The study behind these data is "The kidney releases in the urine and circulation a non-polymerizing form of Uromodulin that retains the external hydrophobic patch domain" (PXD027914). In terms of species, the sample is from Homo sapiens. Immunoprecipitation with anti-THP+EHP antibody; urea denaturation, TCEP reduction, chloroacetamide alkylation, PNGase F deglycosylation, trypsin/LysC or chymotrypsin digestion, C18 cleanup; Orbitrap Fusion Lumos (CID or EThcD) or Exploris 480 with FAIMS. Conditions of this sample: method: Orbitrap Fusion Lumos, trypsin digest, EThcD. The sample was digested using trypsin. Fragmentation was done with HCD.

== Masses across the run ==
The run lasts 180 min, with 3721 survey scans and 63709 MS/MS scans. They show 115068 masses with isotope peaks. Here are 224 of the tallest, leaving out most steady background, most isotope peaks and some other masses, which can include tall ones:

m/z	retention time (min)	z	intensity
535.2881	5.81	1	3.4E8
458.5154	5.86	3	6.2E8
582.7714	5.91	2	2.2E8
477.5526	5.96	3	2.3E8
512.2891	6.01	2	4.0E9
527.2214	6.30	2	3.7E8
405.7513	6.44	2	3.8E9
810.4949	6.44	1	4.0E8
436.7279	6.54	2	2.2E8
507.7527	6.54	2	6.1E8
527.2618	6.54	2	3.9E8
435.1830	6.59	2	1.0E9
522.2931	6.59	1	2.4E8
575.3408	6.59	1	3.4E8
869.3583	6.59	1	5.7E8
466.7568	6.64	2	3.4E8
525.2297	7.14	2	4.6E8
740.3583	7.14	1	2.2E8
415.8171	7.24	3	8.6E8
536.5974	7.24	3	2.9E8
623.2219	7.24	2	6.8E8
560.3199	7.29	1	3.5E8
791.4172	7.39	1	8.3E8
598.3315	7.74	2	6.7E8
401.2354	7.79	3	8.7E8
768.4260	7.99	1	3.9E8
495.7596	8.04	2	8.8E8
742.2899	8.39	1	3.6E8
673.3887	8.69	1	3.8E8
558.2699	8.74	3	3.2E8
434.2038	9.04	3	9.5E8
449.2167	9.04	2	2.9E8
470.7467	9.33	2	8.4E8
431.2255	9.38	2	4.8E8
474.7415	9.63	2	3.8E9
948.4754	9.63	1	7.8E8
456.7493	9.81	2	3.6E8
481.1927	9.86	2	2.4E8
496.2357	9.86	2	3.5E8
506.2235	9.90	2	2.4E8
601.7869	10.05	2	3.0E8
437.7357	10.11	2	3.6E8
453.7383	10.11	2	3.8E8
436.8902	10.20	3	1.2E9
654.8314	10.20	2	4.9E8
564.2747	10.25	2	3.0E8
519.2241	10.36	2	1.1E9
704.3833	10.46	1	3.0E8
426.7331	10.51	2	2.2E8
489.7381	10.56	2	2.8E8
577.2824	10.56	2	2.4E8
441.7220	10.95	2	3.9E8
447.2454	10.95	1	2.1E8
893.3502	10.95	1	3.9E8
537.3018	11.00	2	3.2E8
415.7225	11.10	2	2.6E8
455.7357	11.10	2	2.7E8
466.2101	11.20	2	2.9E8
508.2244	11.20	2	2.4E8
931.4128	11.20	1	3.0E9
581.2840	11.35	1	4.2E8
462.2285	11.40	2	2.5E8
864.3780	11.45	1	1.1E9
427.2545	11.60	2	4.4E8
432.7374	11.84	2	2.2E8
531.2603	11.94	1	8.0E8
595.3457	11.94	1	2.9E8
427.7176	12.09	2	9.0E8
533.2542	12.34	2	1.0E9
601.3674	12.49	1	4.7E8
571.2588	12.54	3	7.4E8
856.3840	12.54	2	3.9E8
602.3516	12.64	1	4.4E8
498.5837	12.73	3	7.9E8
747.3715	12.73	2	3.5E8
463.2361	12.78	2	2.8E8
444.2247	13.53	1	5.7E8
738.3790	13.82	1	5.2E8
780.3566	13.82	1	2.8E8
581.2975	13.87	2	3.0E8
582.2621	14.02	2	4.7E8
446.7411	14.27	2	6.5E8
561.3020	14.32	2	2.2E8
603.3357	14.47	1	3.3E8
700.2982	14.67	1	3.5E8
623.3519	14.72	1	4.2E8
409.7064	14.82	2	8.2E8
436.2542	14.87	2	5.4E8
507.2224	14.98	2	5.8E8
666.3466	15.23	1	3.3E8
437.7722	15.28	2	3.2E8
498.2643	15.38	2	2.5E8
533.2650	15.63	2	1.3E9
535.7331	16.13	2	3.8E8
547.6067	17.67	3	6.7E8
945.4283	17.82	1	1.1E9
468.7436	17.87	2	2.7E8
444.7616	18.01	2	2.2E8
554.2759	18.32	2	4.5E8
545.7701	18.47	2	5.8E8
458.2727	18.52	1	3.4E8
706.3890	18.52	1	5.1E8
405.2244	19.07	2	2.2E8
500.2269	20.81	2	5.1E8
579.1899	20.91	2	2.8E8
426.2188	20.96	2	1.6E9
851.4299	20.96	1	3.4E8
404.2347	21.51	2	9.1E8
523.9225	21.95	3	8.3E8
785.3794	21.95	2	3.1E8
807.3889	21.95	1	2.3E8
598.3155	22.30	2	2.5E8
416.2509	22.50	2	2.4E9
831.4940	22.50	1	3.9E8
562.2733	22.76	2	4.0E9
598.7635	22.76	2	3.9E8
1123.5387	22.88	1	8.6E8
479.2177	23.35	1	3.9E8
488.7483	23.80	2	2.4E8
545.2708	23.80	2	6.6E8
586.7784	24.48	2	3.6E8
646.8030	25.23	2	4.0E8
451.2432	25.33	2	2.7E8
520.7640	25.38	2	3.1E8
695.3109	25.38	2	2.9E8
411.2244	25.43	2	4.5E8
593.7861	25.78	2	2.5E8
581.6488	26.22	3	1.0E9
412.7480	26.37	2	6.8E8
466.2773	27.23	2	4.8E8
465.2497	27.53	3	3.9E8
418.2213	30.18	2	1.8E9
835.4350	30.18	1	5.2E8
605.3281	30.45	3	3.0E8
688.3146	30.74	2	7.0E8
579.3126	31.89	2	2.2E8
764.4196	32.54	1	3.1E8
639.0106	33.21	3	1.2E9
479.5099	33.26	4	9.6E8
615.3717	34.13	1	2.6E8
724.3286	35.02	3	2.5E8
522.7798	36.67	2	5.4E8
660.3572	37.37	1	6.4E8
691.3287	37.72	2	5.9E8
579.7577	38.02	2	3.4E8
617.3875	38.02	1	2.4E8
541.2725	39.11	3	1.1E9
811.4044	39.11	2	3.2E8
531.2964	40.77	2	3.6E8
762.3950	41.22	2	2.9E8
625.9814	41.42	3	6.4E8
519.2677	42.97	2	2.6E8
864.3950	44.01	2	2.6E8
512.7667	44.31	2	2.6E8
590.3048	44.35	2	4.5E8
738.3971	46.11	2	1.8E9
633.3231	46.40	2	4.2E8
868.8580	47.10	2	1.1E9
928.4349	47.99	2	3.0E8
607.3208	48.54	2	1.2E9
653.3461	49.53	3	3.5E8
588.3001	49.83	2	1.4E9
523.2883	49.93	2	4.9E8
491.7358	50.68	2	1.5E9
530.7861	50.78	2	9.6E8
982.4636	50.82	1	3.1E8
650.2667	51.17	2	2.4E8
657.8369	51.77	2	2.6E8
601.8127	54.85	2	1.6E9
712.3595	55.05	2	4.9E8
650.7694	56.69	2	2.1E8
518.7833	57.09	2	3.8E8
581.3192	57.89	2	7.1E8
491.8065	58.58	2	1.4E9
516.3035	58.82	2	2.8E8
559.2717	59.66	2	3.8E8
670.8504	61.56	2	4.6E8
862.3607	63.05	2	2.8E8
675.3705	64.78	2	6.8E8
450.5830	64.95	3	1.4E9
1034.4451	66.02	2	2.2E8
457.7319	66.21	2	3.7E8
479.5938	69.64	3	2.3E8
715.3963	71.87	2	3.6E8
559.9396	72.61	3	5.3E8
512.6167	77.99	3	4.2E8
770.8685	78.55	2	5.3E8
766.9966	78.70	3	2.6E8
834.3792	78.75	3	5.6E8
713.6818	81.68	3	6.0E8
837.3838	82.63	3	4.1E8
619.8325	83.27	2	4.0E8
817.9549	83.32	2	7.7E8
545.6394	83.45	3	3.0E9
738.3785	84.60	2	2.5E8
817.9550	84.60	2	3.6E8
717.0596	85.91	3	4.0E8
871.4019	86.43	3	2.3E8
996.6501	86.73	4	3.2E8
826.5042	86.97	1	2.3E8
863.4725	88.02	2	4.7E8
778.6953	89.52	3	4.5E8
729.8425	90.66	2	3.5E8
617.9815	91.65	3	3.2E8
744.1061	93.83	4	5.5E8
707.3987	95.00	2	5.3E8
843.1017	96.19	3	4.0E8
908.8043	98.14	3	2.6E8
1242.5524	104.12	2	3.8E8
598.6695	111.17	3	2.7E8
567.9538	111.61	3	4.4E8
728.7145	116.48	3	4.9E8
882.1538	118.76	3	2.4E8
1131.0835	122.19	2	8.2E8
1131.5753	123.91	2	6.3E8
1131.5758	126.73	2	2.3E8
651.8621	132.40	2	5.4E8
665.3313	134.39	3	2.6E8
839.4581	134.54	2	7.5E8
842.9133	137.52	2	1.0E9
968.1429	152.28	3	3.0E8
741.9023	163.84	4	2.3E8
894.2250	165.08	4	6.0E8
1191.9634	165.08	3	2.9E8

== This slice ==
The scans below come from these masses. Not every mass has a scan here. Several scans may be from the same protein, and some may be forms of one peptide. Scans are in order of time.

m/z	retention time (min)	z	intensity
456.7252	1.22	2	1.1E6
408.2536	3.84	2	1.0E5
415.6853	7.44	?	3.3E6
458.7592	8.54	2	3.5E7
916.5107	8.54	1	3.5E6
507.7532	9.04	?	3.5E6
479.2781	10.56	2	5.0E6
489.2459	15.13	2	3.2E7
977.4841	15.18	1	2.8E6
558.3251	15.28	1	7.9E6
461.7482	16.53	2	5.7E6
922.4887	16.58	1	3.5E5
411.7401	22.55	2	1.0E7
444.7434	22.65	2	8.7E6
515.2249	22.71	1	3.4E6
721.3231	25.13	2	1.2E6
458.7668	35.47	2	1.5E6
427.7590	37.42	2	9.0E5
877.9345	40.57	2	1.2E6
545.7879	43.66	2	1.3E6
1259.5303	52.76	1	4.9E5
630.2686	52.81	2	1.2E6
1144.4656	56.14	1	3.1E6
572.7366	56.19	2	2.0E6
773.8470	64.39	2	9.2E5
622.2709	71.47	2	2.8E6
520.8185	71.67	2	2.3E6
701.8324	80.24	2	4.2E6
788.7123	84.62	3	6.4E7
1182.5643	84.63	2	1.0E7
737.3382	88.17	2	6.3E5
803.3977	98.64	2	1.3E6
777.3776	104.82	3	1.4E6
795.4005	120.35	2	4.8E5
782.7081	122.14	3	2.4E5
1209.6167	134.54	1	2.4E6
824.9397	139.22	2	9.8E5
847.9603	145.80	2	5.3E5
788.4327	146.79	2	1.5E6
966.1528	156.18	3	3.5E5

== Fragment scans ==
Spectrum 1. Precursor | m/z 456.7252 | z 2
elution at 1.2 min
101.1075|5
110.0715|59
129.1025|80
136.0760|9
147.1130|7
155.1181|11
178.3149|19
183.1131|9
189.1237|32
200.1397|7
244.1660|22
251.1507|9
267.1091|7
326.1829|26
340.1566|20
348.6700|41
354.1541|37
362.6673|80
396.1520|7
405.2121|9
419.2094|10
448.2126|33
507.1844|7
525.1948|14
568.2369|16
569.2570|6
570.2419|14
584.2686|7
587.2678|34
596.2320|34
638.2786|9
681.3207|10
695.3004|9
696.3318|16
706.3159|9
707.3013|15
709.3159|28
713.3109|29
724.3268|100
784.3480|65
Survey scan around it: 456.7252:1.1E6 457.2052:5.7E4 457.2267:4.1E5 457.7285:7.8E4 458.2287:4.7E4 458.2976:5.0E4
Likeliest peptide: KAEEEHLG
Conf.: 0.99
Source protein: Ceruloplasmin (CP, P00450)
Marked peaks: b6 at 724.3268, b6++ at 362.6673, y7 at 784.3480, imm. H at 110.0715, b6-NH3++ at 354.1541, b5 at 587.2678, p-NH3++ at 448.2126, y2 at 189.1237, y6 at 713.3109, y3 at 326.1829, a6 at 696.3318, b6-NH3 at 707.3013, b5-NH3 at 570.2419, internal-EEEH at 525.1948, b7++ at 419.2094, b6-H2O at 706.3159, b2-NH3 at 183.1131, internal-HL at 251.1507, y6-H2O at 695.3004, internal-EEH at 396.1520, internal-EH at 267.1091, y5 at 584.2686, b2 at 200.1397, b5-H2O at 569.2570, a1 at 101.1075

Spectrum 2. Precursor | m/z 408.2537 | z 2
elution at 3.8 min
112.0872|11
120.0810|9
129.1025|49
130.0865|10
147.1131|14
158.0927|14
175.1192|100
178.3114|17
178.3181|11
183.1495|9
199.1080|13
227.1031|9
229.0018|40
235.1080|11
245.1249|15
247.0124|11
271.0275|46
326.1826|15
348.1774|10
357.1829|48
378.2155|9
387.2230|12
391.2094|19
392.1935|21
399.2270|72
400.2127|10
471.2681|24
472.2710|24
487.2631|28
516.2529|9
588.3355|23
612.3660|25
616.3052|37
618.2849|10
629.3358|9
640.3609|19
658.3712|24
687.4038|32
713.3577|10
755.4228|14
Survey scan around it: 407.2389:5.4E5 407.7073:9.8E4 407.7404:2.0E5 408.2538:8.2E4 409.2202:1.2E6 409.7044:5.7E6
Likeliest peptide: KVELQAK
Conf.: 0.70
Source protein: Keratin, type II cytoskeletal 6A (KRT6A, P02538) (or a close relative), a common contaminant, if the peptide is right
Marked peaks: y1-H2O at 129.1025, y6 at 687.4038, y5 at 588.3355, y1 at 147.1131, y1-NH3 at 130.0865

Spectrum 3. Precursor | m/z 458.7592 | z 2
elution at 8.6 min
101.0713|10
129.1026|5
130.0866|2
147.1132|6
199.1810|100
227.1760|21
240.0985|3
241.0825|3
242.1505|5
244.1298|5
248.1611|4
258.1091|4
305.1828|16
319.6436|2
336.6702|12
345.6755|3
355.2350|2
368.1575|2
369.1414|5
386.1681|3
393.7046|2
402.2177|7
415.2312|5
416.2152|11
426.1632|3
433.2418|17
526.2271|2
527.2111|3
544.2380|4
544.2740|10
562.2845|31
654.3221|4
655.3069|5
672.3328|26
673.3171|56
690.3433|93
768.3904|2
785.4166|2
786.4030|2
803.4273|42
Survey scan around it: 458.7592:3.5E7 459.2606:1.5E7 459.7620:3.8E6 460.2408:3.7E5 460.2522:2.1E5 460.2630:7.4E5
Likeliest peptide: LLQEQGTK
Conf.: 0.99
Source protein: Keratin, type II cytoskeletal 6A (KRT6A, P02538) (or a close relative), a common contaminant
Marked peaks: a2 at 199.1810, y6 at 690.3433, y6-NH3 at 673.3171, y7 at 803.4273, y5 at 562.2845, y6-H2O at 672.3328, b2 at 227.1760, y4 at 433.2418, y3 at 305.1828, y6-H2O++ at 336.6702, y4-NH3 at 416.2152, imm. Q at 101.0713, y5-H2O at 544.2740, y7++ at 402.2177, y1 at 147.1132, internal-LQ at 242.1505, y1-H2O at 129.1026, y4-H2O at 415.2312, internal-QE at 258.1091, y2 at 248.1611, y6++ at 345.6755, internal-QEQ at 386.1681, internal-QE-H2O at 240.0985, internal-QEQ-H2O at 368.1575, y7-NH3++ at 393.7046, b3 at 355.2350, y7-NH3 at 786.4030, y7-H2O at 785.4166, y1-NH3 at 130.0866

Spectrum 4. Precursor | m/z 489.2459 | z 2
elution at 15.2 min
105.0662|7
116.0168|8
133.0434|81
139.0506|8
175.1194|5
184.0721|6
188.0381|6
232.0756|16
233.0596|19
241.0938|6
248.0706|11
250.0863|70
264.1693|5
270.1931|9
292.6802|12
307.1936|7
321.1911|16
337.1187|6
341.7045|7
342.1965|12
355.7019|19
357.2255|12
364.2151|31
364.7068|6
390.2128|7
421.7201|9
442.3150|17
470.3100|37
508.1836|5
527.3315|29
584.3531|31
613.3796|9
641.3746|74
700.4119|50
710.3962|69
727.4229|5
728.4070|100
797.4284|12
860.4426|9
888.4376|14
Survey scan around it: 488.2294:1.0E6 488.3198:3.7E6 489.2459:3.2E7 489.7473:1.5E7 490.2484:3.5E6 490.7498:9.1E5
Likeliest peptide: RISIGGGSC(+57.02)A
Conf.: 0.99
Source protein: Keratin, type II cytoskeletal 6A (KRT6A, P02538) (or a close relative), a common contaminant
Marked peaks: b8 at 728.4070, imm. C(cam) at 133.0434, b7 at 641.3746, y2 at 250.0863, b8-H2O at 710.3962, a8 at 700.4119, b4 at 470.3100, b6 at 584.3531, b5 at 527.3315, b8-H2O++ at 355.7019, a4 at 442.3150, y2-H2O at 232.0756, b7++ at 321.1911, b9 at 888.4376, b3 at 357.2255, b6++ at 292.6802, internal-SC(+57.02) at 248.0706, b2 at 270.1931, a7 at 613.3796, a9 at 860.4426, y3 at 337.1187, b8++ at 364.7068, y6 at 508.1836, b5++ at 264.1693

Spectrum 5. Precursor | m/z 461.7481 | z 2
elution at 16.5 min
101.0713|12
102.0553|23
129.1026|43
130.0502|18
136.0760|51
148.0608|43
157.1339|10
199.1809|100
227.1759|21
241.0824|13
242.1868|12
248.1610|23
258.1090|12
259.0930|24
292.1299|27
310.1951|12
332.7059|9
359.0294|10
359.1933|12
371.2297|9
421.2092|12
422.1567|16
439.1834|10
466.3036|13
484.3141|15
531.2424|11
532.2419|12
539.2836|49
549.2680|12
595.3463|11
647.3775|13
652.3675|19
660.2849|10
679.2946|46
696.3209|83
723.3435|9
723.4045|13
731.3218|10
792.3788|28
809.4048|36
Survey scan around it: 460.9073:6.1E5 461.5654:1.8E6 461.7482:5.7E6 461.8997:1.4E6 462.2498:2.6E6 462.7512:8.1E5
Likeliest peptide: LLKEYQE
Conf.: 0.98
Source protein: Keratin, type II cytoskeletal 6A (KRT6A, P02538) (or a close relative), a common contaminant
Marked peaks: a2 at 199.1809, y5 at 696.3209, imm. Y at 136.0760, y5-NH3 at 679.2946, y1 at 148.0608, y6 at 809.4048, y6-NH3 at 792.3788, internal-YQ at 292.1299, y2-NH3 at 259.0930, imm. E at 102.0553, b2 at 227.1759, y1-H2O at 130.0502, y3-NH3 at 422.1567, b4 at 484.3141, b5 at 647.3775, b4-H2O at 466.3036, internal-KEY at 421.2092, imm. Q at 101.0713, internal-LK at 242.1868, y2-H2O at 258.1090, internal-KEYQ at 549.2680, y3 at 439.1834, internal-LKE at 371.2297

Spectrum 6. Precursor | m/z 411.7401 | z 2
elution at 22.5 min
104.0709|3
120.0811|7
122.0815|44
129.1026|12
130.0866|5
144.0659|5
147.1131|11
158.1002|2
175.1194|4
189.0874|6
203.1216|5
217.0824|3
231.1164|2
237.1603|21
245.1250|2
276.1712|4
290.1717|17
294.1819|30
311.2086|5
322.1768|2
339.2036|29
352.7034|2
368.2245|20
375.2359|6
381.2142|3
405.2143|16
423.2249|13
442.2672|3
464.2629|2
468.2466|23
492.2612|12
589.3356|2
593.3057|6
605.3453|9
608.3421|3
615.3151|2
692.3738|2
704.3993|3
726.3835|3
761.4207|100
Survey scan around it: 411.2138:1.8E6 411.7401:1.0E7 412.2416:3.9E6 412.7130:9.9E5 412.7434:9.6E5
Likeliest peptide: TLGKEFK
Conf.: 0.85
Could also be: AKLSEFK (0.10)
More than one peptide fits the precursor and some of the fragments.
Source protein: Ephrin-A1 (EFNA1, P20827)
Marked peaks under the best match: y2 at 294.1819, y3-H2O at 405.2143, y3 at 423.2249, y1-H2O at 129.1026, y1 at 147.1131, imm. F at 120.0811, y1-NH3 at 130.0866, y2-H2O at 276.1712, y5 at 608.3421, y6-NH3 at 704.3993, y6-NH3++ at 352.7034

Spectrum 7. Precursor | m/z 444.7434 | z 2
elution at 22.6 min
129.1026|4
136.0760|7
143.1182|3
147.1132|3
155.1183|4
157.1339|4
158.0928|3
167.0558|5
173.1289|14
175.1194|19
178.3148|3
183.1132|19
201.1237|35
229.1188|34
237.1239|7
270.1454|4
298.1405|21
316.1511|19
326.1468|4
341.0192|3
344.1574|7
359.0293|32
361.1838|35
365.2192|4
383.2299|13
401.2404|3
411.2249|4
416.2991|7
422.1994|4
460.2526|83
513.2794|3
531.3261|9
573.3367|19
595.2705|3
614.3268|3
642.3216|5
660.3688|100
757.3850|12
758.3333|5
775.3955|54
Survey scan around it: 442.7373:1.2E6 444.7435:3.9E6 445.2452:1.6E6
Likeliest peptide: LDSIVGER
Conf.: 0.99
Source protein: Keratin, type II cytoskeletal 6A (KRT6A, P02538) (or a close relative), a common contaminant
Marked peaks: y6 at 660.3688, y4 at 460.2526, y7 at 775.3955, y3 at 361.1838, a2 at 201.1237, b2 at 229.1188, b3-H2O at 298.1405, y5 at 573.3367, b3 at 316.1511, y1 at 175.1194, y7-H2O at 757.3850, y3-NH3 at 344.1574, b4-H2O at 411.2249, y1-NH3 at 158.0928

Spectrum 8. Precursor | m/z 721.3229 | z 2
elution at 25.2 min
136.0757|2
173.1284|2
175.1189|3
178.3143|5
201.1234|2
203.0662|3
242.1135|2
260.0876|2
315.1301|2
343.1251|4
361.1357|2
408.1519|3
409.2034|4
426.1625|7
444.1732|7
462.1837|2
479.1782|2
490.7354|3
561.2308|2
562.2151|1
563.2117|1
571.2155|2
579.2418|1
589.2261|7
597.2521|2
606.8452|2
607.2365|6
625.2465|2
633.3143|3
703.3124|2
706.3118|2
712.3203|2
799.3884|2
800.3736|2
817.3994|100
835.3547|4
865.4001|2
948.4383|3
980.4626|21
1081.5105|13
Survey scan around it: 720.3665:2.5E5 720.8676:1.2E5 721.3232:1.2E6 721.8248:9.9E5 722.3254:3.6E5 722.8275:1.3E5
Likeliest peptide: SDGTTYPSGC(+57.02)QLR
Conf.: 0.99
Source protein: Insulin-like growth factor-binding protein 7 (IGFBP7, Q16270)
Marked peaks: y7 at 817.3994, y8 at 980.4626, y9 at 1081.5105, b5-H2O at 444.1732, b6-H2O at 607.2365, y7++ at 409.2034, b4-H2O at 343.1251, y8++ at 490.7354, y5 at 633.3143, y1 at 175.1189, b2 at 203.0662, b3 at 260.0876, internal-PSG at 242.1135, p-H2O++ at 712.3203, b4 at 361.1357, y7-NH3 at 800.3736, b6 at 625.2465, b5 at 462.1837, y7-H2O at 799.3884, imm. Y at 136.0757, a6 at 597.2521

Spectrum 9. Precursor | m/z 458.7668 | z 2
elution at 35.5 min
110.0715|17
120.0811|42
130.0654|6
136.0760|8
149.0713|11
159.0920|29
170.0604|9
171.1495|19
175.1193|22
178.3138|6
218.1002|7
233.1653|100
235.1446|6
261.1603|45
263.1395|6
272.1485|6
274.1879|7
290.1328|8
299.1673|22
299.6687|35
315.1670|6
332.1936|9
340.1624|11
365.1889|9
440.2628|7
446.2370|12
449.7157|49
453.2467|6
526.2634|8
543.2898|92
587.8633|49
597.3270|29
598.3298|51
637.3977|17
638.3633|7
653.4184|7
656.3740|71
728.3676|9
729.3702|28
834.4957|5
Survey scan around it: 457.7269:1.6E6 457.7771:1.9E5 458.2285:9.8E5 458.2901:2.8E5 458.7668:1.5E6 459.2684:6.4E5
Likeliest peptide: FILPNQGK
Conf.: 0.98
Source protein: Kallistatin (SERPINA4, P29622)
Marked peaks: a2 at 233.1653, y5 at 543.2898, y6 at 656.3740, b2 at 261.1603, imm. F at 120.0811, y4 at 446.2370, internal-PNQ at 340.1624, y3 at 332.1936, y5-NH3 at 526.2634, y5++ at 272.1485, y3-NH3 at 315.1670, internal-LPNQ at 453.2467

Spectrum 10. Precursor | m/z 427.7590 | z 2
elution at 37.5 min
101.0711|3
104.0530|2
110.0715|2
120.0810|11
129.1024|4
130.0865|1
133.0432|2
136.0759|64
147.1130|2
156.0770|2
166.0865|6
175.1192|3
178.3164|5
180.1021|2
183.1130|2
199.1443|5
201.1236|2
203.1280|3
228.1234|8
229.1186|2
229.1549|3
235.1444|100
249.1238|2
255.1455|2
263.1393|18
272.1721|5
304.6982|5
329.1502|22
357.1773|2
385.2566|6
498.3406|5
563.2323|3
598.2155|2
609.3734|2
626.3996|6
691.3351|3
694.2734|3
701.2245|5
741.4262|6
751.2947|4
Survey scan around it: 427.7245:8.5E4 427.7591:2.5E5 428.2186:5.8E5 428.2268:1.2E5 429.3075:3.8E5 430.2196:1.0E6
Likeliest peptide: LDQILPR
Conf.: 0.90
Source protein: Kallistatin (SERPINA4, P29622) (or a close relative)
Marked peaks: y6 at 741.4262, y5 at 626.3996, y3 at 385.2566, y4 at 498.3406, y2 at 272.1721, y1 at 175.1192, imm. Q at 101.0711, y5-NH3 at 609.3734, b2 at 229.1186, a2 at 201.1236, y2-NH3 at 255.1455, b3 at 357.1773

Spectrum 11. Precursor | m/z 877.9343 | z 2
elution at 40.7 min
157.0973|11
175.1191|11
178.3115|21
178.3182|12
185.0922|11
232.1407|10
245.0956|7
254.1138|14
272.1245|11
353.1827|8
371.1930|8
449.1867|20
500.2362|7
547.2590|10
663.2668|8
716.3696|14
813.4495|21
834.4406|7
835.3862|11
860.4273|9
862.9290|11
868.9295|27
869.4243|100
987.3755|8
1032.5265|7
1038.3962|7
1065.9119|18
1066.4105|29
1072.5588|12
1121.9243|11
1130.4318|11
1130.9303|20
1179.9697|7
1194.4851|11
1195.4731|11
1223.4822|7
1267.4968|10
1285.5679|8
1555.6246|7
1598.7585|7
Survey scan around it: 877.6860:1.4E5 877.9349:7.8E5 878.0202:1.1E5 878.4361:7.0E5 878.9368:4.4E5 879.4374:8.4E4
Likeliest peptide: RISIGGGSC(+57.02)AISGGYGSR
Conf.: 0.60
Source protein: Keratin, type II cytoskeletal 6A (KRT6A, P02538) (or a close relative), a common contaminant, if the peptide is right
Marked peaks: p-NH3++ at 869.4243, p-H2O++ at 868.9295, b11 at 1072.5588, y1 at 175.1191, y14 at 1285.5679, y17 at 1598.7585

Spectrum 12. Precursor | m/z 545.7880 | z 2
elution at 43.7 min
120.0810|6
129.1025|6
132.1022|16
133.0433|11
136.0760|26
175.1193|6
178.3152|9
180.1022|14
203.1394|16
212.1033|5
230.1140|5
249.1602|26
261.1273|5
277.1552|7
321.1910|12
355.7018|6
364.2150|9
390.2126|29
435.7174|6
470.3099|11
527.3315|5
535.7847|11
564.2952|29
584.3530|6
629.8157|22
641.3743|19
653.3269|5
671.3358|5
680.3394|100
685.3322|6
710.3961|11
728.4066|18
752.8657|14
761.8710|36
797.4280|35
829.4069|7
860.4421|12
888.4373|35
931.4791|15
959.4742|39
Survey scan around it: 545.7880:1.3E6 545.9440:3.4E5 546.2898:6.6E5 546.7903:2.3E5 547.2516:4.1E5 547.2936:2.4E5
Compared with scan 4, this peptide measures about 113.08 Da heavier. Recurring here: scan 4's b4, b5, b6, b7, b7++, b8 and b9.
Likeliest peptide: RISIGGGSC(+57.02)AI
Conf.: 0.99
Source protein: Keratin, type II cytoskeletal 6A (KRT6A, P02538) (or a close relative), a common contaminant
Marked peaks: b10 at 959.4742, b9 at 888.4373, b7 at 641.3743, b8 at 728.4066, y2 at 203.1394, y1 at 132.1022, a10 at 931.4791, b7++ at 321.1910, a9 at 860.4421, b8-H2O at 710.3961, imm. C(cam) at 133.0433, b4 at 470.3099, b6 at 584.3530, b8-H2O++ at 355.7018, b9-H2O++ at 435.7174, b5 at 527.3315

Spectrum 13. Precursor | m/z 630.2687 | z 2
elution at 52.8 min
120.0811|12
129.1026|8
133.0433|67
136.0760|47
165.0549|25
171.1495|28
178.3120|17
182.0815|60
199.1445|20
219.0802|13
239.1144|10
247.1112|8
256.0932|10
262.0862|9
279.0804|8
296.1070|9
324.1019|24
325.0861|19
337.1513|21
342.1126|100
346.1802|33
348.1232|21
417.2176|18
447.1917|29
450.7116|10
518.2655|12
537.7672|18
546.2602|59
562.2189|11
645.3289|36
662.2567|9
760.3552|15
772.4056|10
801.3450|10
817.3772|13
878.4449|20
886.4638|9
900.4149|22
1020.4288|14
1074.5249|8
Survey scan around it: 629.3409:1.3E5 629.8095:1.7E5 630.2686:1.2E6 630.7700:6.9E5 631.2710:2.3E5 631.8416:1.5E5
Likeliest peptide: VVM(+15.99)AEVDGTC(+57.02)Y
Conf.: 0.99
Source protein: Isoform 1 of Immunoglobulin heavy constant alpha 1 (IGHA1, P01876-1)
Marked peaks: y2 at 342.1126, imm. C(cam) at 133.0433, y1 at 182.0815, b5 at 546.2602, imm. Y at 136.0760, b6 at 645.3289, b3 at 346.1802, internal-VM(+15.99)AE at 447.1917, a2 at 171.1495, y2-H2O at 324.1019, b9-H2O at 900.4149, internal-M(+15.99)AE at 348.1232, b2 at 199.1445, b4 at 417.2176, b7 at 760.3552, internal-M(+15.99)A at 219.0802, b8 at 817.3772, a5 at 518.2655, internal-TC(+57.02) at 262.0862, internal-VM(+15.99) at 247.1112

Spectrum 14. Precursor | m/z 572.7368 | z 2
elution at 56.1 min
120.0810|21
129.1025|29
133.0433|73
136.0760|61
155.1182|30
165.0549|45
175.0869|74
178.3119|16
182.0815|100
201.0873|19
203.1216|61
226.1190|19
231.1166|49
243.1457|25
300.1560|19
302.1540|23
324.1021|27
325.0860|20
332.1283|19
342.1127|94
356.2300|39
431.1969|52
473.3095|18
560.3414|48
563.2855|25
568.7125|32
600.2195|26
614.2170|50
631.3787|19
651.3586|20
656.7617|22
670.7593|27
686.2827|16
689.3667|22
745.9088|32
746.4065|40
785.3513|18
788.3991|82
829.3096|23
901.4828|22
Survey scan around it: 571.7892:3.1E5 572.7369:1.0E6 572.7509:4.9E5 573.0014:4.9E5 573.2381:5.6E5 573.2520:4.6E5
Relative to scan 13, the neutral mass is about 115.06 Da lighter. The peaks in common include that scan's y1 and y2. Moved by the same mass: scan 13's b3 to 231.1166 (b2 here), b4 to 302.1540 (b3 here), b5 to 431.1969 (b4 here).
Likeliest peptide: VMAEVDGTC(+57.02)Y
Conf.: 0.99
Source protein: Isoform 1 of Immunoglobulin heavy constant alpha 1 (IGHA1, P01876-1)
Marked peaks: y1 at 182.0815, y2 at 342.1127, imm. C(cam) at 133.0433, imm. Y at 136.0760, a2 at 203.1216, b4 at 431.1969, b2 at 231.1166, y2-H2O at 324.1021, b3 at 302.1540, internal-MAE at 332.1283, internal-AEV at 300.1560, b8-H2O at 785.3513

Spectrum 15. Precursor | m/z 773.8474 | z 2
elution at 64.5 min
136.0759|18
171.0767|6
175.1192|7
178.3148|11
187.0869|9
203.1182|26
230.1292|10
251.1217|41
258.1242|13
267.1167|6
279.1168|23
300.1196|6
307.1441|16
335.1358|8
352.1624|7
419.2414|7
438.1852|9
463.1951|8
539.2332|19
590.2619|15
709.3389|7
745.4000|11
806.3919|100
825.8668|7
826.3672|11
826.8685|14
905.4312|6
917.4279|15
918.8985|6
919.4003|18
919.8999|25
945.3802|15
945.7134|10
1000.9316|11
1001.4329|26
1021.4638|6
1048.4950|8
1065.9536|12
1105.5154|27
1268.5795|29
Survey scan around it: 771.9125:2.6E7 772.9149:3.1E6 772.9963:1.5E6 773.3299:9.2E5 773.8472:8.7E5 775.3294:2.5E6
Likeliest peptide: FMYGNQPGLTMC(+57.02)K
Conf.: 0.99
Source protein: Ceruloplasmin (CP, P00450)
Marked peaks: y7 at 806.3919, a2 at 251.1217, y11 at 1268.5795, y10 at 1105.5154, b2 at 279.1168, y4 at 539.2332, imm. Y at 136.0759, y2 at 307.1441, y8-NH3 at 917.4279, y3 at 438.1852, internal-YGNQ at 463.1951, y9 at 1048.4950, internal-YGN at 335.1358, y6 at 709.3389

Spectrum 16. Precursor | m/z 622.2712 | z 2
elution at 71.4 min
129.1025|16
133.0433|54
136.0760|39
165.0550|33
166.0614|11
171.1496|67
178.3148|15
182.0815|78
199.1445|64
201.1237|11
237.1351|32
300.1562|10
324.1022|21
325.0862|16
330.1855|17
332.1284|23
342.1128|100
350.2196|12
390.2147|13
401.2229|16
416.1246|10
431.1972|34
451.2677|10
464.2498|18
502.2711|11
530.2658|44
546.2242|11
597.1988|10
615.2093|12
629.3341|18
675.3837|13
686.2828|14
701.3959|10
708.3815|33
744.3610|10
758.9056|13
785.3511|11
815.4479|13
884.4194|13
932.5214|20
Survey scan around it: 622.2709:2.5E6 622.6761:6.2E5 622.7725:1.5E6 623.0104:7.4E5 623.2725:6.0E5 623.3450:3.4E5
Relative to scan 13, this peptide measures about 15.99 Da lighter. Recurring here: that scan's b2, y1 and y2. Moved by the same mass: scan 13's b3 to 330.1855, b4 to 401.2229, b5 to 530.2658, b6 to 629.3341, b7 to 744.3610.
Likeliest peptide: VVMAEVDGTC(+57.02)Y
Conf.: 0.99
Source protein: Isoform 1 of Immunoglobulin heavy constant alpha 1 (IGHA1, P01876-1)
Marked peaks: y2 at 342.1128, y1 at 182.0815, a2 at 171.1496, b2 at 199.1445, imm. C(cam) at 133.0433, b5 at 530.2658, imm. Y at 136.0760, internal-VMAE at 431.1972, internal-MAE at 332.1284, y2-H2O at 324.1022, b6 at 629.3341, b3 at 330.1855, b4 at 401.2229, b9-H2O at 884.4194, y5 at 615.2093, a5 at 502.2711, internal-AEV at 300.1562, b7 at 744.3610, y5-H2O at 597.1988

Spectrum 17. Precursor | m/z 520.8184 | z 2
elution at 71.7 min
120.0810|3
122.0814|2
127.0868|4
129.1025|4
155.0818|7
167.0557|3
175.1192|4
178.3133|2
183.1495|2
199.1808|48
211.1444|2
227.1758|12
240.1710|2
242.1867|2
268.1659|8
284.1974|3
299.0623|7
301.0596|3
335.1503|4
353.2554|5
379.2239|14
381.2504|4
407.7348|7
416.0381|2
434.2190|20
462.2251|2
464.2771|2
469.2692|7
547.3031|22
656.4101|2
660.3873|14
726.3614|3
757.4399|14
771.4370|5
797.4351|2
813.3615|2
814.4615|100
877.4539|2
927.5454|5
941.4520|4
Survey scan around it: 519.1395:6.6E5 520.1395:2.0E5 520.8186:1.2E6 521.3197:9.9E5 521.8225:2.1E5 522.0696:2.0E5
Likeliest peptide: LIGPLIVC(+57.02)R
Conf.: 0.99
Source protein: Ceruloplasmin (CP, P00450)
Marked peaks: y7 at 814.4615, a2 at 199.1808, y4 at 547.3031, y3 at 434.2190, y6++ at 379.2239, y6 at 757.4399, y5 at 660.3873, b2 at 227.1758, internal-IGP at 268.1659, internal-GP at 155.0818, y7++ at 407.7348, y8 at 927.5454, a4 at 353.2554, internal-GP-CO at 127.0868, y1 at 175.1192, b4 at 381.2504, y2 at 335.1503, b3 at 284.1974, internal-PL at 211.1444, internal-PL-CO at 183.1495, y7-NH3 at 797.4351, y8++ at 464.2771

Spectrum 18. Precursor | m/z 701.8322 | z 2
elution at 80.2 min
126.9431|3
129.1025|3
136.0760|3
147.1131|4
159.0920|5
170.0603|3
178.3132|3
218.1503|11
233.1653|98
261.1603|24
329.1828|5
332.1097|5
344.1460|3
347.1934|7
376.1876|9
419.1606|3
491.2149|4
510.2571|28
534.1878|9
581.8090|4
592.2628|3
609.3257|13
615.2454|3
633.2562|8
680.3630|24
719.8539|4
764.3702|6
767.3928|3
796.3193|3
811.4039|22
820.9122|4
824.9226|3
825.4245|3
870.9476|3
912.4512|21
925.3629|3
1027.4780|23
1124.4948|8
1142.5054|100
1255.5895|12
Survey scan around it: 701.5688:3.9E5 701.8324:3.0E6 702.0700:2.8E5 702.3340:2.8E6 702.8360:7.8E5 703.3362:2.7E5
Likeliest peptide: FLN(+0.98)DTMAVYEAK
Conf.: 0.99
Source protein: Kallistatin (SERPINA4, P29622)
Marked peaks: y10 at 1142.5054, a2 at 233.1653, y4 at 510.2571, y6 at 680.3630, b2 at 261.1603, y9 at 1027.4780, y7 at 811.4039, y8 at 912.4512, y5 at 609.3257, y11 at 1255.5895, y2 at 218.1503, b3 at 376.1876, y10-H2O at 1124.4948, y3 at 347.1934, internal-N(+0.98)DT at 332.1097, y3-H2O at 329.1828, b4 at 491.2149, y1 at 147.1131, imm. Y at 136.0760, internal-LN(+0.98)D at 344.1460, y1-H2O at 129.1025, b5 at 592.2628, internal-DTMA at 419.1606

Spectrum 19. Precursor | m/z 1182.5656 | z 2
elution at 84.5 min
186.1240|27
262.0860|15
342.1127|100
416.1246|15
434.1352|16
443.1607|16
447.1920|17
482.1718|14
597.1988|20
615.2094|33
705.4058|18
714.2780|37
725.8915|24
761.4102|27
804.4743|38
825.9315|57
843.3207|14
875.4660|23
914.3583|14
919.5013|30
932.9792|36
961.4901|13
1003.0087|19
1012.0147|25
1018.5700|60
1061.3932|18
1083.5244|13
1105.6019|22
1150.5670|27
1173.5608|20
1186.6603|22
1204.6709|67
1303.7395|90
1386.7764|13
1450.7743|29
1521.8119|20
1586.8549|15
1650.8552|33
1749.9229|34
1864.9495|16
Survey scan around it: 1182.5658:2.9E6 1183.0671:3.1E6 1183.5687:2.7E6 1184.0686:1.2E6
Against scan 13, this peptide measures about 1104.59 Da heavier. Recurring here: that scan's y2. Shifted by that mass: that scan's b2 to 1303.7395 (b13 here), b3 to 1450.7743 (b14 here), b4 to 1521.8119 (b15 here), b5 to 1650.8552 (b16 here), b6 to 1749.9229 (b17 here).
Likeliest peptide: LAGKPTHVN(+0.98)VSVVM(+15.99)AEVDGTC(+57.02)Y
Conf.: 0.99
Source protein: Isoform 1 of Immunoglobulin heavy constant alpha 1 (IGHA1, P01876-1)
Marked peaks: y2 at 342.1127, b13 at 1303.7395, b12 at 1204.6709, b10 at 1018.5700, b16++ at 825.9315, b8 at 804.4743, y6 at 714.2780, b18++ at 932.9792, b17 at 1749.9229, b16 at 1650.8552, y5 at 615.2094, b9 at 919.5013, b14 at 1450.7743, p-CH4SO++ at 1150.5670, b15++ at 761.4102, internal-GK at 186.1240, b20++ at 1012.0147, b14++ at 725.8915, b17++ at 875.4660, b12-H2O at 1186.6603, b11 at 1105.6019, p-H2O++ at 1173.5608, b15 at 1521.8119, y5-H2O at 597.1988, b20-H2O++ at 1003.0087, y9 at 1061.3932, b7 at 705.4058, internal-VM(+15.99)AE at 447.1920, internal-DGTC(+57.02) at 434.1352, y3 at 443.1607, b18 at 1864.9495, internal-TC(+57.02) at 262.0860, b16-CH4SO at 1586.8549, y7 at 843.3207, y8 at 914.3583, y4-H2O at 482.1718, b21-NH3++ at 1083.5244, b19++ at 961.4901, b14-CH4SO at 1386.7764

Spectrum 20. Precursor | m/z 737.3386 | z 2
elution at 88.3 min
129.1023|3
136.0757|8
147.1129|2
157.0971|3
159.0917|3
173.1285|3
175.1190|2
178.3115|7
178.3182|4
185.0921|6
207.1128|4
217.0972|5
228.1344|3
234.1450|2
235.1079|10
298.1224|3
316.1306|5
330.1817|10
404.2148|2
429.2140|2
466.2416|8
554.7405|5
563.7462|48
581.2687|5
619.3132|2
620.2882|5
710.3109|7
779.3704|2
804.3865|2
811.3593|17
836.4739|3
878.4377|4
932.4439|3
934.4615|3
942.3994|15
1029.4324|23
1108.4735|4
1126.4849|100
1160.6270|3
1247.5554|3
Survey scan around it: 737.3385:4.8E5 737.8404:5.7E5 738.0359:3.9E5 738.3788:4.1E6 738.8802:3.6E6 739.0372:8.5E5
Likeliest peptide: FSIPSMTEDYAGR
Conf.: 0.99
Source protein: Leukocyte immunoglobulin-like receptor subfamily B member 4 (LILRB4, Q8NHJ6)
Marked peaks: y10 at 1126.4849, y10++ at 563.7462, y9 at 1029.4324, y7 at 811.3593, y8 at 942.3994, b2 at 235.1079, b3-H2O at 330.1817, imm. Y at 136.0757, y4 at 466.2416, y6 at 710.3109, internal-PS at 185.0921, y11++ at 620.2882, b2-H2O at 217.0972, y5 at 581.2687, y10-H2O++ at 554.7405, internal-PSM at 316.1306, a2 at 207.1128, y10-H2O at 1108.4735, internal-PS-CO at 157.0971, internal-PSM-H2O at 298.1224, y1 at 175.1190, internal-IPSM at 429.2140

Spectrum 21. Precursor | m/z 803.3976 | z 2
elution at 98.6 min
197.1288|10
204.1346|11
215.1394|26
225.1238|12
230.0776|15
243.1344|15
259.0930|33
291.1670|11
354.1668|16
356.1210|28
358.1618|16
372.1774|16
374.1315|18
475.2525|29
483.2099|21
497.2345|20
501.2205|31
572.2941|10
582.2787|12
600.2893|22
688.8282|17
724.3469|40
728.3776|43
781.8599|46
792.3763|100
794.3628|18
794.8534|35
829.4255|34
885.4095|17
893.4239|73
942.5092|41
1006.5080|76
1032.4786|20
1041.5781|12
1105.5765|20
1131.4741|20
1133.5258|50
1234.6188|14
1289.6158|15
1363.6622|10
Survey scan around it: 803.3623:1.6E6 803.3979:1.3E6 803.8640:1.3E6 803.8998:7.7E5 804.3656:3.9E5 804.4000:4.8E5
Likeliest peptide: EIEEVLTPEM(+15.99)LMR
Conf.: 0.50
Could also be: EIEEVLTPEMLM(+15.99)R (0.45)
The site of the modification is ambiguous.
Source protein: Kallistatin (SERPINA4, P29622)
Marked peaks under the best match: y6 at 792.3763, y8 at 1006.5080, y7 at 893.4239, y6-CH4SO at 728.3776, y8-CH4SO at 942.5092, y7-CH4SO at 829.4255, internal-EE at 259.0930, b4 at 501.2205, a2 at 215.1394, b5 at 600.2893, b4-H2O at 483.2099, y9 at 1105.5765, b3 at 372.1774, b3-H2O at 354.1668, internal-EEV at 358.1618, b2 at 243.1344, y10 at 1234.6188, b2-H2O at 225.1238, b5-H2O at 582.2787, y9-CH4SO at 1041.5781, a5 at 572.2941, y11 at 1363.6622

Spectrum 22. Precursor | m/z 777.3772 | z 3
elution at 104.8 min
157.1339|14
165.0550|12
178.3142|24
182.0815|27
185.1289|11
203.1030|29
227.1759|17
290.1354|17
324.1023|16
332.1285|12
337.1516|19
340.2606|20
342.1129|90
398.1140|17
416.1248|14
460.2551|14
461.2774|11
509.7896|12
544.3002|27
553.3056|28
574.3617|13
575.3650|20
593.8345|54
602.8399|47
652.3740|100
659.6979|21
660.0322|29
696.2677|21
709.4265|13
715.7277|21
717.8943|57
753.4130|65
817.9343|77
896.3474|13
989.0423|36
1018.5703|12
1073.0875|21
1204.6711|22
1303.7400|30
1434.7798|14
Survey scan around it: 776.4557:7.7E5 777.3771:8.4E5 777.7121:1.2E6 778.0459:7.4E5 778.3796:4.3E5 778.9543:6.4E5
Likeliest peptide: LAGKPTHVN(-17.03)VSVVMAEVDGTC(+57.02)Y
Conf.: 0.35
Source protein: Isoform 1 of Immunoglobulin heavy constant alpha 1 (IGHA1, P01876-1), if the peptide is right
Marked peaks: y2 at 342.1129, b12++ at 593.8345, y1 at 182.0815, b11++ at 544.3002, y6-H2O at 696.2677, y2-H2O at 324.1023, a2 at 157.1339, y8-H2O at 896.3474, internal-MAE at 332.1285, b2 at 185.1289

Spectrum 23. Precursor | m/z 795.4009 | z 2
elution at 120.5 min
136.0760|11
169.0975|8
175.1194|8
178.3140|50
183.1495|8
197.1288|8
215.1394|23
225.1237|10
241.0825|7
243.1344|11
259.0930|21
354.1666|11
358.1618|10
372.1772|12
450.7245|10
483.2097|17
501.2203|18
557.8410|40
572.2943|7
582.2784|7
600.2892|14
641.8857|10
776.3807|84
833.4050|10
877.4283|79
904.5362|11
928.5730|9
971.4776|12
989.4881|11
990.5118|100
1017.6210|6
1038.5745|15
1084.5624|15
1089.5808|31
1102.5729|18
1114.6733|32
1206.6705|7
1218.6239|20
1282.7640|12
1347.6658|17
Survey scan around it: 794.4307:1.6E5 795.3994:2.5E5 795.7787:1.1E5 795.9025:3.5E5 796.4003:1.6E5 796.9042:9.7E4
Likeliest peptide: EIEEVLTPEMLMR
Conf.: 0.99
Source protein: Kallistatin (SERPINA4, P29622)
Marked peaks: y8 at 990.5118, y6 at 776.3807, y7 at 877.4283, y9 at 1089.5808, a2 at 215.1394, internal-EE at 259.0930, y10 at 1218.6239, b4 at 501.2203, y11 at 1347.6658, b4-H2O at 483.2097, b5 at 600.2892, b3 at 372.1772, b2 at 243.1344, b3-H2O at 354.1666, internal-EEV at 358.1618, b2-H2O at 225.1237, y1 at 175.1194, a5 at 572.2943, b5-H2O at 582.2784, internal-EE-H2O at 241.0825

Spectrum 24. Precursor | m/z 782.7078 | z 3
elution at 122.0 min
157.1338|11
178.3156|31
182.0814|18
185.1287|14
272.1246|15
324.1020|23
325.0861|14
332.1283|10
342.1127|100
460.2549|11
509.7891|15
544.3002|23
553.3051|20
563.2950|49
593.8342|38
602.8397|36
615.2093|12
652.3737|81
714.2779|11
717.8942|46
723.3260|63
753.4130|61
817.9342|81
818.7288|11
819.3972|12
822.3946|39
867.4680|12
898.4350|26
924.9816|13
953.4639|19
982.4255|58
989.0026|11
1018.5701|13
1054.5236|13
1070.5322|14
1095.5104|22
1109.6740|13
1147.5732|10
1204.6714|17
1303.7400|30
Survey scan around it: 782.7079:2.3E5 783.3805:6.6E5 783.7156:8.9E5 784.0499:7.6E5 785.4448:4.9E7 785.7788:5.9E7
Likeliest peptide: LAGKPTHVN(-17.03)VSVVM(+15.99)AEVDGTC(+57.02)Y
Conf.: 0.35
Source protein: Isoform 1 of Immunoglobulin heavy constant alpha 1 (IGHA1, P01876-1), if the peptide is right
Marked peaks: y2 at 342.1127, b12++ at 593.8342, b11++ at 544.3002, y2-H2O at 324.1020, y1 at 182.0814, internal-VDG at 272.1246, b2 at 185.1287, y5 at 615.2093, a2 at 157.1338, y6 at 714.2779

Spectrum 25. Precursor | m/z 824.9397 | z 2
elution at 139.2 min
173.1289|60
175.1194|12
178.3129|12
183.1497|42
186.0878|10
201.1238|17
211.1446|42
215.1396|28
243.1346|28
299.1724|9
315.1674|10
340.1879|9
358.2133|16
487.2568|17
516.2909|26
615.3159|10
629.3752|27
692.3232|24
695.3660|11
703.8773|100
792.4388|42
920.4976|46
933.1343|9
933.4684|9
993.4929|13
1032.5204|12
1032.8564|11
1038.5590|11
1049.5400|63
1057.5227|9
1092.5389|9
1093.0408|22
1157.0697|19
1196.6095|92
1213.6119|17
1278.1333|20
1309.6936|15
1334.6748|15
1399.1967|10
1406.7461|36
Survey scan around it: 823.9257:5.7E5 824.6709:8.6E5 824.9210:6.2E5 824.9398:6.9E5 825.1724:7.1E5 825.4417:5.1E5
Likeliest peptide: LEPLFEQYINNLR
Conf.: 0.99
Source protein: Keratin, type II cytoskeletal 6A (KRT6A, P02538) (or a close relative), a common contaminant
Marked peaks: y11++ at 703.8773, y9 at 1196.6095, y8 at 1049.5400, y7 at 920.4976, internal-PL at 211.1446, internal-PL-CO at 183.1497, y6 at 792.4388, y11 at 1406.7461, a2 at 215.1396, b2 at 243.1346, y5 at 629.3752, y4 at 516.2909, internal-EPLF at 487.2568, internal-PLF at 358.2133, y10 at 1309.6936, y8-NH3 at 1032.5204, y1 at 175.1194, y11-NH3++ at 695.3660, internal-PLFEQ at 615.3159, b3 at 340.1879

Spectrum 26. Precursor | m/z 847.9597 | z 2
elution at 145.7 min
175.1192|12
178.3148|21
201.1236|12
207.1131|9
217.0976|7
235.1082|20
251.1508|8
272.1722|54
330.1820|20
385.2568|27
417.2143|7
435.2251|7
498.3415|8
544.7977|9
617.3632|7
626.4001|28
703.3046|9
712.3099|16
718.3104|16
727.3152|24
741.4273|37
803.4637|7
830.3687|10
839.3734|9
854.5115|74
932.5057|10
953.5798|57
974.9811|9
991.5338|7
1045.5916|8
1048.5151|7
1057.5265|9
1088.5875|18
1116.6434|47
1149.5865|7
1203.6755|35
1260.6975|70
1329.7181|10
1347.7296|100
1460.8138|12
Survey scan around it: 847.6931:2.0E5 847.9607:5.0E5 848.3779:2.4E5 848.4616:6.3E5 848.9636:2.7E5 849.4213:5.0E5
Relative to scan 10, the neutral mass is about 840.40 Da heavier. Recurring here: scan 10's y1, y2, y3, y4, y5 and y6.
Likeliest peptide: FSISGSYVLDQILPR
Conf.: 0.99
Source protein: Kallistatin (SERPINA4, P29622)
Marked peaks: y12 at 1347.7296, y7 at 854.5115, y11 at 1260.6975, y8 at 953.5798, y2 at 272.1722, y9 at 1116.6434, y6 at 741.4273, y10 at 1203.6755, y5 at 626.4001, y3 at 385.2568, b2 at 235.1082, b3-H2O at 330.1820, internal-SI at 201.1236, y13 at 1460.8138, y1 at 175.1192, y12-H2O at 1329.7181, a2 at 207.1131, y4 at 498.3415, b4 at 435.2251, b2-H2O at 217.0976, b4-H2O at 417.2143

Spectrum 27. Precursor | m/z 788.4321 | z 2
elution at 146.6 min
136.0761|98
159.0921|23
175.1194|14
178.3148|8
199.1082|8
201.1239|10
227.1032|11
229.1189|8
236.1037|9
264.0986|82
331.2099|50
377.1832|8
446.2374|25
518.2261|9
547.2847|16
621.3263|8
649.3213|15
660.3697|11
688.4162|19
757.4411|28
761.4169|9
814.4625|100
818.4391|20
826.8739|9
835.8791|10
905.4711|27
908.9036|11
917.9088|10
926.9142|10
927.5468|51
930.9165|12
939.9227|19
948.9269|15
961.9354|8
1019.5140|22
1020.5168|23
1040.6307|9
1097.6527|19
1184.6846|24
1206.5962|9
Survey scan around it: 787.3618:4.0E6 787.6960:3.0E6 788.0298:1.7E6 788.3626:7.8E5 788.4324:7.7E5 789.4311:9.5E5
Relative to scan 17, the neutral mass is about 535.23 Da heavier. Recurring here: scan 17's y1, y6, y7 and y8.
Likeliest peptide: DLYSGLIGPLIVC(+57.02)R
Conf.: 0.99
Source protein: Ceruloplasmin (CP, P00450)
Marked peaks: y7 at 814.4625, imm. Y at 136.0761, y8 at 927.5468, y6 at 757.4411, y11 at 1184.6846, y10 at 1097.6527, b6 at 649.3213, y1 at 175.1194, a2 at 201.1239, b5-H2O at 518.2261, y9 at 1040.6307, a6 at 621.3263, b2 at 229.1189

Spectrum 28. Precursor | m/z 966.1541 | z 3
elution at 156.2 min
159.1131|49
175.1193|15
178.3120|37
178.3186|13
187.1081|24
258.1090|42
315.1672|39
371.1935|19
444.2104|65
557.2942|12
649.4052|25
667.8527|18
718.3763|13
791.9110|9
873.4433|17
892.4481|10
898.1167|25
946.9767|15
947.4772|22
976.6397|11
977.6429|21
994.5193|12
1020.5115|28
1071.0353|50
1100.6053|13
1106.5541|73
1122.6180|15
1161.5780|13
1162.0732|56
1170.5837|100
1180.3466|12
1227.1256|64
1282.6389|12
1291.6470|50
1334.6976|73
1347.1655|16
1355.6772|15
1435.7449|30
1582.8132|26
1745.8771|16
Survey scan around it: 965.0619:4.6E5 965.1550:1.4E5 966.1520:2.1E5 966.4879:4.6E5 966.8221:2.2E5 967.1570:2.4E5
Likeliest peptide: SVQEIQATFFYFTPN(+0.98)KTEDTIFLR
Conf.: 0.98
Source protein: Alpha-1-acid glycoprotein 1 (ORM1, P02763) (or a close relative)
Marked peaks: y19++ at 1170.5837, y11 at 1334.6976, y18++ at 1106.5541, b4 at 444.2104, y20++ at 1227.1256, y19-NH3++ at 1162.0732, y17++ at 1071.0353, y21++ at 1291.6470, a2 at 159.1131, internal-QE at 258.1090, b3 at 315.1672, y12 at 1435.7449, y16++ at 1020.5115, y13 at 1582.8132, y5 at 649.4052, b2 at 187.1081, y15++ M+1 at 947.4772, internal-QEI at 371.1935, y11++ at 667.8527, y14++ at 873.4433, y22-NH3++ at 1347.1655, y14 at 1745.8771, y22++ at 1355.6772, y9 at 1122.6180, y15++ at 946.9767, y1 at 175.1193, y19-H2O++ at 1161.5780, y12++ at 718.3763, b5 at 557.2942, y8 at 994.5193, y21-H2O++ at 1282.6389, y13++ at 791.9110

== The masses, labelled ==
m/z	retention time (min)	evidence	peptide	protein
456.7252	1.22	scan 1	KAEEEHLG	CP
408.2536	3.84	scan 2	KVELQAK (uncertain)	KRT6A (or a close relative), a contaminant, if the peptide is right
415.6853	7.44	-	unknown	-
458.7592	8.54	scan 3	LLQEQGTK	KRT6A (or a close relative), a contaminant
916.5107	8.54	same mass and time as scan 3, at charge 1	LLQEQGTK	KRT6A (or a close relative), a contaminant
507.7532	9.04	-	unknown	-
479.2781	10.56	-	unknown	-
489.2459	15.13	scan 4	RISIGGGSC(+57.02)A	KRT6A (or a close relative), a contaminant
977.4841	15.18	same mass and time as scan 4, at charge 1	RISIGGGSC(+57.02)A	KRT6A (or a close relative), a contaminant
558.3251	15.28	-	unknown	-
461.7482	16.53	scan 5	LLKEYQE	KRT6A (or a close relative), a contaminant
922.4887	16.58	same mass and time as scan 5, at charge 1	LLKEYQE	KRT6A (or a close relative), a contaminant
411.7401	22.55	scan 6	TLGKEFK	EFNA1
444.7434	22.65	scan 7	LDSIVGER	KRT6A (or a close relative), a contaminant
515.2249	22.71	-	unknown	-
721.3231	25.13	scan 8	SDGTTYPSGC(+57.02)QLR	IGFBP7
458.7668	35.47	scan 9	FILPNQGK	SERPINA4
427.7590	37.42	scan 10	LDQILPR	SERPINA4 (or a close relative)
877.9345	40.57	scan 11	RISIGGGSC(+57.02)AISGGYGSR (uncertain)	KRT6A (or a close relative), a contaminant, if the peptide is right
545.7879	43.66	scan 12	RISIGGGSC(+57.02)AI	KRT6A (or a close relative), a contaminant
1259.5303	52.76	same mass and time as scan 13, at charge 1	VVM(+15.99)AEVDGTC(+57.02)Y	IGHA1
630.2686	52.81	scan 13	VVM(+15.99)AEVDGTC(+57.02)Y	IGHA1
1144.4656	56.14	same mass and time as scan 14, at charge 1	VMAEVDGTC(+57.02)Y	IGHA1
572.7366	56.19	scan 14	VMAEVDGTC(+57.02)Y	IGHA1
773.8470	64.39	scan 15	FMYGNQPGLTMC(+57.02)K	CP
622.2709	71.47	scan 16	VVMAEVDGTC(+57.02)Y	IGHA1
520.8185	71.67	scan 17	LIGPLIVC(+57.02)R	CP
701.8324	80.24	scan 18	FLN(+0.98)DTMAVYEAK	SERPINA4
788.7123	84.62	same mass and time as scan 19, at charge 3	LAGKPTHVN(+0.98)VSVVM(+15.99)AEVDGTC(+57.02)Y	IGHA1
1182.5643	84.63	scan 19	LAGKPTHVN(+0.98)VSVVM(+15.99)AEVDGTC(+57.02)Y	IGHA1
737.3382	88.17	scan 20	FSIPSMTEDYAGR	LILRB4
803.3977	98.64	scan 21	EIEEVLTPEM(+15.99)LMR (site uncertain)	SERPINA4
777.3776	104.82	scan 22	LAGKPTHVN(-17.03)VSVVMAEVDGTC(+57.02)Y (only a guess)	IGHA1, if the peptide is right
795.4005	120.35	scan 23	EIEEVLTPEMLMR	SERPINA4
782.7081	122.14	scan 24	LAGKPTHVN(-17.03)VSVVM(+15.99)AEVDGTC(+57.02)Y (only a guess)	IGHA1, if the peptide is right
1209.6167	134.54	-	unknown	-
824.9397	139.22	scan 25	LEPLFEQYINNLR	KRT6A (or a close relative), a contaminant
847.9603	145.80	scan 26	FSISGSYVLDQILPR	SERPINA4
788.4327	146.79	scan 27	DLYSGLIGPLIVC(+57.02)R	CP
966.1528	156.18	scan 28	SVQEIQATFFYFTPN(+0.98)KTEDTIFLR	ORM1 (or a close relative)

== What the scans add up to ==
- Scans 1, 15, 17 and 27: 4 peptides of Ceruloplasmin (CP, P00450). These scans cover residues 626-638, 799-806 and 888-901 of its 1065 residues.
- Scans 3, 4, 5, 7, 12 and 25: 6 peptides of Keratin, type II cytoskeletal 6A (KRT6A, P02538), a common contaminant. These scans cover residues 69-79, 197-204, 210-222, 225-232 and 444-450 of its 564 residues. Each could also come from a close relative. Scans 2 and 11 may belong here too.
- Scans 9, 10, 18, 21, 23 and 26: 5 peptides of Kallistatin (SERPINA4, P29622). These scans cover residues 155-166, 278-285, 288-300 and 321-335 of its 427 residues. 1 of the peptides could also come from a close relative.
- Scans 13, 14, 16 and 19: 3 peptides of Isoform 1 of Immunoglobulin heavy constant alpha 1 (IGHA1, P01876-1). These scans cover residues 332-353 of its 353 residues. Scans 22 and 24 may belong here too.